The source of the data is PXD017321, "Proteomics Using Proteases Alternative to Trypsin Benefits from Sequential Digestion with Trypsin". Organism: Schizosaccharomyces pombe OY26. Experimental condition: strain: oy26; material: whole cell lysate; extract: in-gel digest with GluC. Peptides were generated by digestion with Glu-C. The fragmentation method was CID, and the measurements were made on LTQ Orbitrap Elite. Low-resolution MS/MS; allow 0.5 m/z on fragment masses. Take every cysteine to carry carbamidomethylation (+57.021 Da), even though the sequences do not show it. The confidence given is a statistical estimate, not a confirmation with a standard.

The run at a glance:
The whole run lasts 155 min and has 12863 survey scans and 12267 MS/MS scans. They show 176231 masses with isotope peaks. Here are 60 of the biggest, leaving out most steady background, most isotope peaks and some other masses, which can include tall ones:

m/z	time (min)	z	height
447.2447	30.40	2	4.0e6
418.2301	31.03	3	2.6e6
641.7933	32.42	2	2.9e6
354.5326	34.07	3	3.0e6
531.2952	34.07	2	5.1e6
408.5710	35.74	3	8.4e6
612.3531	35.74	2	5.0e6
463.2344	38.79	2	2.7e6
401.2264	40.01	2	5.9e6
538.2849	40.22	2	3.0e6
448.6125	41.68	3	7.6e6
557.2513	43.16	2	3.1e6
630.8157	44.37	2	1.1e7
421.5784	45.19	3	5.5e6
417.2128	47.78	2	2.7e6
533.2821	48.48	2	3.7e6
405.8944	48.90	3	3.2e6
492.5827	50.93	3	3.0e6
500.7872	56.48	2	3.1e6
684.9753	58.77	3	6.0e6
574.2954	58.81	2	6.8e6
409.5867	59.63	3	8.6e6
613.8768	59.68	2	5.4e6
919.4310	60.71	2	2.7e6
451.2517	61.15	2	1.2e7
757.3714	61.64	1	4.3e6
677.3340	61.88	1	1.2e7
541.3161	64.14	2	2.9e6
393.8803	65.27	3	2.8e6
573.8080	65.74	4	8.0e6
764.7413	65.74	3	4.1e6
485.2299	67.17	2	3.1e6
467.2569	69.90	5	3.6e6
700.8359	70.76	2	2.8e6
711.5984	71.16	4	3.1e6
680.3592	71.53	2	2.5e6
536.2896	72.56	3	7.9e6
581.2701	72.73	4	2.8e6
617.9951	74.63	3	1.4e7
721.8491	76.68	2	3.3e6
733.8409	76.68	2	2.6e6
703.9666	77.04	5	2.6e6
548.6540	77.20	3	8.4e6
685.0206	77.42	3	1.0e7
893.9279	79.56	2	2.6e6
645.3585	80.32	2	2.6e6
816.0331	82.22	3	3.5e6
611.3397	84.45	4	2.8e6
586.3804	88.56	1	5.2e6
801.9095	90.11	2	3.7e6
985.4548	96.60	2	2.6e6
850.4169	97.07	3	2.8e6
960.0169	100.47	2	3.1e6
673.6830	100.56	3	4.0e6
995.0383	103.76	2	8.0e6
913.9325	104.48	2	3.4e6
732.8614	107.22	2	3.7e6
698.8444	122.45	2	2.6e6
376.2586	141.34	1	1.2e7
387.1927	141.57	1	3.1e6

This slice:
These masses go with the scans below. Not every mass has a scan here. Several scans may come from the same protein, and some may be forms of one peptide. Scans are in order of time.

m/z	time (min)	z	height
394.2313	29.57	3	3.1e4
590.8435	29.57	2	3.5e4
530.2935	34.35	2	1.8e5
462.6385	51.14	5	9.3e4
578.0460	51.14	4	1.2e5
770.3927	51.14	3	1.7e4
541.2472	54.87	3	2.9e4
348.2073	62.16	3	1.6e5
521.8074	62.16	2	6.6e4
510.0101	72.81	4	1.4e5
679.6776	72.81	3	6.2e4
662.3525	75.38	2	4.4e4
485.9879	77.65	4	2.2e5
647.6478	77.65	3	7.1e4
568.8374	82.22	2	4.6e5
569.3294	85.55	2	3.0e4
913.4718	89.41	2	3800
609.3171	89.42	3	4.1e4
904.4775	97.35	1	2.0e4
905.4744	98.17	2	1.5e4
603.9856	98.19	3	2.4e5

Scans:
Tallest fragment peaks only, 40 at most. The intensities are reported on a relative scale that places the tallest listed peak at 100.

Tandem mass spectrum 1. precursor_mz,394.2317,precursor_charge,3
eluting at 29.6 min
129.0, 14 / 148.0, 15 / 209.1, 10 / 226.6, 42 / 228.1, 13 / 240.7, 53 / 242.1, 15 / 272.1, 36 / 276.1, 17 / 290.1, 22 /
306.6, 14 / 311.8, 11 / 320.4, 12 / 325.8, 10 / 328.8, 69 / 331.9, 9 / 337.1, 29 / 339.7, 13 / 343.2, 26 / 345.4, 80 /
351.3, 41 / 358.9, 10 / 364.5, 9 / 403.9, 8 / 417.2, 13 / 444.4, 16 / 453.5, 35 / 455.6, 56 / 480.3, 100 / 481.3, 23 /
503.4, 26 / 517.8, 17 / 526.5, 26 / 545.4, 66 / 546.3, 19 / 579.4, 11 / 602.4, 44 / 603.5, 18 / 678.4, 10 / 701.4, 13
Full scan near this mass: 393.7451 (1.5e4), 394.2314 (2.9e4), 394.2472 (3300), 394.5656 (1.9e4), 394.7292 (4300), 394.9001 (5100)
Peak identities: 148.0: y1 +E, 276.1: y2 +K, 503.4: y4 +KV, 602.4: y5 +V, 701.4: y6 +V, 351.3: y6(2+), 455.6: y8(2+) +AH, 272.1: b2 +RD, 343.2: b3 +A, 480.3: b4 +H, 240.7: b4(2+), 579.4: b5 +V, 290.1: b5(2+), 678.4: b6 +V, 339.7: b6(2+), 403.9: b7(2+) +K, 453.5: b8(2+) +V, 517.8: b9(2+) +K, 345.4: b9(3+), 444.4: b8-H2O(2+), 481.3: b4 M+1, 603.5: y5 M+1
Peptide: RDAHVVKVKE (99%)
Source protein: Putative proline--tRNA ligase C19C7.06 (prs1, O60155)

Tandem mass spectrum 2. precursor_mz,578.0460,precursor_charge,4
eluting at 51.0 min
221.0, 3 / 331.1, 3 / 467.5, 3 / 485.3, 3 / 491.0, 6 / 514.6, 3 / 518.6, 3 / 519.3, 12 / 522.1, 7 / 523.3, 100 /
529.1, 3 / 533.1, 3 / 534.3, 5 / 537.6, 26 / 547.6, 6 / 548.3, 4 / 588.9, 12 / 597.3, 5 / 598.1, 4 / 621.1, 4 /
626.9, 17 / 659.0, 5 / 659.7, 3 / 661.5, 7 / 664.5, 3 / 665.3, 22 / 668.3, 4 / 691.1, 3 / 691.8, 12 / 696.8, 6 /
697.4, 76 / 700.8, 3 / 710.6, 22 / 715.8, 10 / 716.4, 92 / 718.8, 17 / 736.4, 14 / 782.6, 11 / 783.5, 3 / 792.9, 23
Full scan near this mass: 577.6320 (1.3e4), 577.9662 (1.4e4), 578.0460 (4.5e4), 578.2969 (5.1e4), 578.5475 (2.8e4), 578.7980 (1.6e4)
Peak identities: 597.3: y10(2+), 661.5: y11(2+) +Q, 718.8: y12(2+) +N, 782.6: y13(2+) +K, 626.9: y16(3+) +DAK, 697.4: y18(3+) +PN, 716.4: y19(3+) +G, 221.0: b2 +YG
Peptide: YGPNDAKKNQVTAVRRDTFE (99%)
Source protein: Putative proline--tRNA ligase C19C7.06 (prs1, O60155)

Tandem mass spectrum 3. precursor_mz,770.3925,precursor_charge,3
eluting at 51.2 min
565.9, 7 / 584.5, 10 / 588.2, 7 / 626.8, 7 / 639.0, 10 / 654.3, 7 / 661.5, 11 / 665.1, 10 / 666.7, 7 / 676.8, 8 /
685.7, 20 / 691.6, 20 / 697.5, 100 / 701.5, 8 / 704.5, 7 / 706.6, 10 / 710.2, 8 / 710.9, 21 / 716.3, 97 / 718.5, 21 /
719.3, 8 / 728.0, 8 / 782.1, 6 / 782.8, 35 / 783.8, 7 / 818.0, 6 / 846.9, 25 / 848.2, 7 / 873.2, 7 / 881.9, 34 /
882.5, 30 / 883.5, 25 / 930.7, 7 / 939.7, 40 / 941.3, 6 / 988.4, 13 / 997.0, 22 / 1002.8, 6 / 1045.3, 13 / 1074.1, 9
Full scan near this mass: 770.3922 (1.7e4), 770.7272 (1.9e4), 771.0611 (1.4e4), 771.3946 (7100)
Same neutral mass as scan 2, in a different charge state and at about the same time. The peaks in common include that scan's y11(2+), y12(2+), y13(2+), y16(3+), y18(3+) and y19(3+).
Peak identities: 661.5: y11(2+), 718.5: y12(2+) +N, 782.8: y13(2+) +K, 846.9: y14(2+) +K, 881.9: y15(2+) +A, 939.7: y16(2+) +D, 626.8: y16(3+), 997.0: y17(2+) +N, 1045.3: y18(2+) +P, 697.5: y18(3+), 716.3: y19(3+) +G, 988.4: b9, 639.0: b17(3+)
Peptide: YGPNDAKKNQVTAVRRDTFE (90%)
Source protein: Putative proline--tRNA ligase C19C7.06 (prs1, O60155)

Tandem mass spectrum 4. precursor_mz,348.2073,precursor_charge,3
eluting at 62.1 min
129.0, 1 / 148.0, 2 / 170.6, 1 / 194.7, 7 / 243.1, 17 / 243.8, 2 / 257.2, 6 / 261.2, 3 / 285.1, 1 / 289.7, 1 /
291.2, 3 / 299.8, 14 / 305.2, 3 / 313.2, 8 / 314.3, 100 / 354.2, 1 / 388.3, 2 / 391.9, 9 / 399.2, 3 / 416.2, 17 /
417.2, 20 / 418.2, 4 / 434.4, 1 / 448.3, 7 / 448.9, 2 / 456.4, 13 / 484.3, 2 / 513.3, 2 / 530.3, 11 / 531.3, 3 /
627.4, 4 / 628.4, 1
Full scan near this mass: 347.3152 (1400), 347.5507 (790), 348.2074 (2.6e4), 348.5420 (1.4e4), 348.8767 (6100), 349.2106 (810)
Peak identities: 261.2: y2 +LE, 417.2: y3 +R, 530.3: y4 +L, 627.4: y5 +P, 314.3: y5(2+), 456.4: y8(2+) +KGV, 416.2: b4, 513.3: b5 +P, 391.9: b7(2+) +LR, 448.3: b8(2+) +L, 243.1: b2-NH3 or y2-H2O, 418.2: y3 M+1, 531.3: y4 M+1, 628.4: y5 M+1
Peptide: MKGVPLRLE (99%)
Source protein: Putative proline--tRNA ligase C19C7.06 (prs1, O60155)

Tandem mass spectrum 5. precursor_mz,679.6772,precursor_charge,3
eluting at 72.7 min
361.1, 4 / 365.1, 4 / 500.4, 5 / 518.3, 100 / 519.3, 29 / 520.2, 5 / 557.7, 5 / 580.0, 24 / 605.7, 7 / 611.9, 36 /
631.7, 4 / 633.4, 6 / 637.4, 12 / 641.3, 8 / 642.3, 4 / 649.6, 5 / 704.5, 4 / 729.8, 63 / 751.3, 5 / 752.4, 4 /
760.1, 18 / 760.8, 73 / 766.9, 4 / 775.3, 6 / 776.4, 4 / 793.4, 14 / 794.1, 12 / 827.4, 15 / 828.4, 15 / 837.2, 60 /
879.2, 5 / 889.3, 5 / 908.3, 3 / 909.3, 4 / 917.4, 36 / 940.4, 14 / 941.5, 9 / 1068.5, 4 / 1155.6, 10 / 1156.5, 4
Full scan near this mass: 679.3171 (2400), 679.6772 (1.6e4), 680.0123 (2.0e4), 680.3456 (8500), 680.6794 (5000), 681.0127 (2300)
Peak identities: 518.3: y4, 633.4: y5 +D, 704.5: y6 +A, 775.3: y7 +A, 889.3: y8 +N, 580.0: y10(2+) +RL, 637.4: y11(2+) +D, 729.8: y13(2+) +LA, 793.4: y14(2+) +K, 837.2: y15(2+) +S, 917.4: y16(2+) +C, 611.9: y16(3+), 365.1: b3 +GFC, 879.2: b8, 760.8: b14(2+), 500.4: y4-H2O, 751.3: b14-H2O(2+), 519.3: y4 M+1, 776.4: y7 M+1
Peptide: GFCSKLADRLNAADIRTE (99%)
Source protein: Putative proline--tRNA ligase C19C7.06 (prs1, O60155)

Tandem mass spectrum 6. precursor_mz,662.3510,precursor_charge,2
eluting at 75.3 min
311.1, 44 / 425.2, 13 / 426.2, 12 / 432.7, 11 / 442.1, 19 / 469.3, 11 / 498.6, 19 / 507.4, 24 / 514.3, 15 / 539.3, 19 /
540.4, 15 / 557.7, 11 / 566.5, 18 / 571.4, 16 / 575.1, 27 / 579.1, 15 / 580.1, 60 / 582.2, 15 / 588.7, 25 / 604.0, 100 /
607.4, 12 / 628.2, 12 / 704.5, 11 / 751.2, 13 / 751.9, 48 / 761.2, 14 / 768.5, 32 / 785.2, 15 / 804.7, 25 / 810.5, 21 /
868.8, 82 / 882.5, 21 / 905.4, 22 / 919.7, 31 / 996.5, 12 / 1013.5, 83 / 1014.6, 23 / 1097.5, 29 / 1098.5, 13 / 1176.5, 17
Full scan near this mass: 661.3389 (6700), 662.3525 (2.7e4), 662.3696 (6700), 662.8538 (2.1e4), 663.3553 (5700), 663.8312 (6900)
Peak identities: 311.1: y2 +YE, 442.1: y3 +M, 785.2: y6 +QTN, 1097.5: y9 +AKI, 426.2: b4, 539.3: b5 +I, 768.5: b7 +QT, 882.5: b8 +N, 1013.5: b9 +M, 507.4: b9(2+), 1176.5: b10 +Y, 996.5: b9-NH3, 1014.6: b9 M+1, 1098.5: y9 M+1
Peptide: LLAKIQTNMYE (99%)
Source protein: Putative proline--tRNA ligase C19C7.06 (prs1, O60155)

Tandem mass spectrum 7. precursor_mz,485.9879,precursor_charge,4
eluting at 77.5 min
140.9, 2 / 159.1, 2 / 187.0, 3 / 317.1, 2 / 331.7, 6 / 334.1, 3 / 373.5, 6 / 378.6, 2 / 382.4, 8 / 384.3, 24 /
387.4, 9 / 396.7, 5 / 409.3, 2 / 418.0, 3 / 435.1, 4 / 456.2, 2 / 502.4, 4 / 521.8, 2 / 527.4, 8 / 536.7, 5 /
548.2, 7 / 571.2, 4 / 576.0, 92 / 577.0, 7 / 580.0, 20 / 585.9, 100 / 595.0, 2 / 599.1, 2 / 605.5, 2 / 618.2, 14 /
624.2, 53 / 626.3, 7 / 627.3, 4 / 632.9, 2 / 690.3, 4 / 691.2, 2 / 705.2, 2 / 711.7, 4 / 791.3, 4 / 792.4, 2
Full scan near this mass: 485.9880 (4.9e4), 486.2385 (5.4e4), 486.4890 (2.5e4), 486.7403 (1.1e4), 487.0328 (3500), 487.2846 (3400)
Peak identities: 334.1: y2 +WE, 576.0: y9(2+), 384.3: y9(3+), 626.3: y10(2+) +T, 585.9: y14(3+), 624.2: y15(3+) +D, 187.0: b2 +AD, 456.2: b4 +LR, 690.3: b6 +AY, 791.3: b7 +T, 387.4: b7-H2O(2+), 580.0: y14-NH3(3+) or y14-H2O(3+), 691.2: b6 M+1, 792.4: b7 M+1
Peptide: ADLRAYTPGYKFSHWE (99%)
Source protein: Putative proline--tRNA ligase C19C7.06 (prs1, O60155)

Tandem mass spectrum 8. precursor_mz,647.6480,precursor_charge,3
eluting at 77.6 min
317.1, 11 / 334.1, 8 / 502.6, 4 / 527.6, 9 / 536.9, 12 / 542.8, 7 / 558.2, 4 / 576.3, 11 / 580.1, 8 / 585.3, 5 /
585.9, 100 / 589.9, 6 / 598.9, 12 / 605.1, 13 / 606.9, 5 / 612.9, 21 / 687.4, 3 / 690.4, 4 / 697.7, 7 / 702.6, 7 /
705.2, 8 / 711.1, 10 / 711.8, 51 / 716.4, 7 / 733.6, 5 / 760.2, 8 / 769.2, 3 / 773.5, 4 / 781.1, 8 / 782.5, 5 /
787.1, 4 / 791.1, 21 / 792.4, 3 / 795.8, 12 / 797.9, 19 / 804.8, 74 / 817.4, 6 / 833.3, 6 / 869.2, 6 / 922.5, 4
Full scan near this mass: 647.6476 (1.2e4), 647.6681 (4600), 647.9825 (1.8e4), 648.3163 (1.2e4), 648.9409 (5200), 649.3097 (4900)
The same neutral mass as scan 7, in a different charge state and at about the same time. Shared peaks include scan 7's b6, y2, y9(2+) and y14(3+).
Peak identities: 334.1: y2 +WE, 558.2: y4 +SH, 705.2: y5 +F, 833.3: y6 +K, 527.6: y8(2+) +GY, 576.3: y9(2+) +P, 585.9: y14(3+), 690.4: b6, 804.8: b14(2+), 536.9: b14(3+), 598.9: b15(3+) +W, 795.8: b14-NH3(2+) or b14-H2O(2+)
Peptide: ADLRAYTPGYKFSHWE (90%)
Source protein: Putative proline--tRNA ligase C19C7.06 (prs1, O60155)

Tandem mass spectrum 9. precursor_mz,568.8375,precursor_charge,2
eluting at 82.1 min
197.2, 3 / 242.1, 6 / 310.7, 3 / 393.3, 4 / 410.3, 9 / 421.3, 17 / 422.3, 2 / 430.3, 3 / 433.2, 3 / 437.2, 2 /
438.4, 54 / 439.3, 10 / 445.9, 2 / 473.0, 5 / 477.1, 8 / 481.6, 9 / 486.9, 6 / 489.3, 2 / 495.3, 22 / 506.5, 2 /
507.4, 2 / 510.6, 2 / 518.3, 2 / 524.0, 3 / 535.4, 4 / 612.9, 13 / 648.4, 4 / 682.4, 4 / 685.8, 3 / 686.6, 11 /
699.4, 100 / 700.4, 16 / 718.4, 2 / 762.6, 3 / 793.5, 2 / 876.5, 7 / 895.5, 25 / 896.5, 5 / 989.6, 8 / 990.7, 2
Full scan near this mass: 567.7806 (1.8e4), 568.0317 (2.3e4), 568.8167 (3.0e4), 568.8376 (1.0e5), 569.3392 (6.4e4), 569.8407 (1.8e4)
Peak identities: 489.3: y4, 699.4: y6 +PL, 895.5: y8 +PV, 242.1: b2 +KI, 438.4: b4 +PV, 535.4: b5 +P, 648.4: b6 +L, 762.6: b7 +N, 876.5: b8 +N, 989.6: b9 +L, 495.3: b9(2+), 682.4: y6-NH3, 421.3: b4-NH3, 518.3: b5-NH3, 410.3: a4, 422.3: b4-NH3 M+1, 439.3: b4 M+1, 700.4: y6 M+1, 896.5: y8 M+1
Peptide: KIPVPLNNLE (99%)
Source protein: Putative proline--tRNA ligase C19C7.06 (prs1, O60155)

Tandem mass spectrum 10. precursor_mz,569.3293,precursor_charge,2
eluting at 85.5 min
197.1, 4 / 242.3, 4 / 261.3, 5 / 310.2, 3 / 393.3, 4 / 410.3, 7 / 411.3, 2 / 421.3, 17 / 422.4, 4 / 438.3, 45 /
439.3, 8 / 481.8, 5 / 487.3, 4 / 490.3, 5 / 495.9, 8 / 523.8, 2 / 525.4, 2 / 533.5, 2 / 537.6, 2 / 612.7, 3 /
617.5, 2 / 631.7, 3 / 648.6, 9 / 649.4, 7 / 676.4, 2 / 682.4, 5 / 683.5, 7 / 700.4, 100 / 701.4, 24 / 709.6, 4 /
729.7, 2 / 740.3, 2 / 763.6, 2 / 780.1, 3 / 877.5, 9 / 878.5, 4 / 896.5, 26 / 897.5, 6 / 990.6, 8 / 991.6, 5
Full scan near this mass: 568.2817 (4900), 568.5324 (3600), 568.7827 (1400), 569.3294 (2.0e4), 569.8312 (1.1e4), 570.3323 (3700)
Against scan 9, the neutral mass is about 0.98 Da heavier. The peaks in common include that scan's b2, b4 and b6.
Peak identities: 261.3: y2 +LE, 490.3: y4 +N[Deamidated]N, 700.4: y6 +PL, 896.5: y8 +PV, 242.3: b2 +KI, 438.3: b4 +PV, 648.6: b6 +PL, 763.6: b7 +N[Deamidated], 877.5: b8 +N, 990.6: b9 +L, 495.9: b9(2+), 682.4: y6-H2O, 421.3: b4-NH3, 410.3: a4, 422.4: b4-NH3 M+1, 439.3: b4 M+1, 701.4: y6 M+1, 897.5: y8 M+1
Peptide: KIPVPLN[Deamidated]NLE (85%) / KIPVPLNN[Deamidated]LE (15%)
Source protein: Putative proline--tRNA ligase C19C7.06 (prs1, O60155)

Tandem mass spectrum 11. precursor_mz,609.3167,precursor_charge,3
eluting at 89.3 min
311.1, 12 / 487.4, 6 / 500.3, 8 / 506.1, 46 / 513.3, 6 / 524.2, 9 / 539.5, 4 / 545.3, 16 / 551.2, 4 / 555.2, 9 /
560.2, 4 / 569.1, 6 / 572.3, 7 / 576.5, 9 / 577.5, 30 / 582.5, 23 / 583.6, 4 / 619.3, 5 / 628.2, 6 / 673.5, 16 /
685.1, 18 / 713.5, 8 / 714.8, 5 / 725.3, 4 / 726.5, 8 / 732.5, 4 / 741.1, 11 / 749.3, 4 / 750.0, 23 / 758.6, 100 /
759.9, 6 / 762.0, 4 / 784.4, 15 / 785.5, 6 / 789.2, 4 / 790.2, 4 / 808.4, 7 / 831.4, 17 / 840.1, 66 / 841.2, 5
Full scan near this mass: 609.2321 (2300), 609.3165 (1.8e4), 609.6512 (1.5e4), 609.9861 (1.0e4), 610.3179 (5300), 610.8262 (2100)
Peak identities: 311.1: y2 +YE, 572.3: y4 +NM[Oxidation], 673.5: y5 +T, 487.4: b5, 713.5: b7 +LL, 784.4: b8 +A, 577.5: b11(2+) +KIQ, 685.1: b13(2+) +TN, 758.6: b14(2+) +M[Oxidation], 506.1: b14(3+), 840.1: b15(2+) +Y, 555.2: y4-NH3, 582.5: b6-H2O, 583.6: b6-H2O M+1, 785.5: b8 M+1
Peptide: KGVSDLLAKIQTNM[Oxidation]YE (99%)
Source protein: Putative proline--tRNA ligase C19C7.06 (prs1, O60155)

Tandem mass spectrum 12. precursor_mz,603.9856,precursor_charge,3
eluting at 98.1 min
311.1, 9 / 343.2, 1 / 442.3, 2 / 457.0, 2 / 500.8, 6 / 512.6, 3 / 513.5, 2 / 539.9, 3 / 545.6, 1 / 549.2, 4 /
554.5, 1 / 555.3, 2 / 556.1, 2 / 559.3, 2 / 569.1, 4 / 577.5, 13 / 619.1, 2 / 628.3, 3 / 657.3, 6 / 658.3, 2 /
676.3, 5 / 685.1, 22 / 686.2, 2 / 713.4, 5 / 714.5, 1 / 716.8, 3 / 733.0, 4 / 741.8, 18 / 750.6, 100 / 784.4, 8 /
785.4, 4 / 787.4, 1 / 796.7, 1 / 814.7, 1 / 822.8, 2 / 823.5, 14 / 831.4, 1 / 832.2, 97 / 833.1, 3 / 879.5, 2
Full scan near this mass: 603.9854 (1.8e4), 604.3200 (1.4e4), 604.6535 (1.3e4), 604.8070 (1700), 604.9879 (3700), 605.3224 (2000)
Compared with scan 11, this peptide measures about 15.99 Da lighter. Shared peaks include that scan's b7, b8, b11(2+), b13(2+) and y2. Shifted by that mass, divided by the ion's charge: scan 11's b14(2+) to 750.6, b15(2+) to 832.2, y4 to 556.1, y5 to 657.3.
Peak identities: 311.1: y2 +YE, 442.3: y3 +M, 556.1: y4 +N, 657.3: y5 +T, 549.2: y9(2+), 713.4: b7, 784.4: b8 +A, 577.5: b11(2+) +KIQ, 685.1: b13(2+) +TN, 750.6: b14(2+) +M, 832.2: b15(2+) +Y, 741.8: b14-H2O(2+) or b14-NH3(2+), 658.3: y5 M+1, 714.5: b7 M+1
Peptide: KGVSDLLAKIQTNMYE (99%)
Source protein: Putative proline--tRNA ligase C19C7.06 (prs1, O60155)

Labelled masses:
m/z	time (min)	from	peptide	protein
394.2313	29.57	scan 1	RDAHVVKVKE	prs1
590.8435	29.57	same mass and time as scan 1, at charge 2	RDAHVVKVKE	prs1
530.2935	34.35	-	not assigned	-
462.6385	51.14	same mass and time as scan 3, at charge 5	YGPNDAKKNQVTAVRRDTFE	prs1
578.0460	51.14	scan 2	YGPNDAKKNQVTAVRRDTFE	prs1
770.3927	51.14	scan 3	YGPNDAKKNQVTAVRRDTFE	prs1
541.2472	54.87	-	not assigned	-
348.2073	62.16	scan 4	MKGVPLRLE	prs1
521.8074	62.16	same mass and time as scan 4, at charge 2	MKGVPLRLE	prs1
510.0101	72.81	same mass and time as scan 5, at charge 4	GFCSKLADRLNAADIRTE	prs1
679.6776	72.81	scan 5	GFCSKLADRLNAADIRTE	prs1
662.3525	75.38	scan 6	LLAKIQTNMYE	prs1
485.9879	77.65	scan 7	ADLRAYTPGYKFSHWE	prs1
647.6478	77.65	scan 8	ADLRAYTPGYKFSHWE	prs1
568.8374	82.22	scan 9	KIPVPLNNLE	prs1
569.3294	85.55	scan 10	KIPVPLN[Deamidated]NLE (site uncertain)	prs1
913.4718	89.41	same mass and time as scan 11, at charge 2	KGVSDLLAKIQTNM[Oxidation]YE	prs1
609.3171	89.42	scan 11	KGVSDLLAKIQTNM[Oxidation]YE	prs1
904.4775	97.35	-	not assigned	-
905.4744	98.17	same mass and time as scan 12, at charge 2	KGVSDLLAKIQTNMYE	prs1
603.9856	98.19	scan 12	KGVSDLLAKIQTNMYE	prs1

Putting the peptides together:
- Scans 1, 2, 3, 4, 5, 6, 7, 8, 9, 10, 11 and 12: 8 peptides of Putative proline--tRNA ligase C19C7.06 (prs1, O60155). These scans cover residues 522-610 and 616-625 of its 716 residues.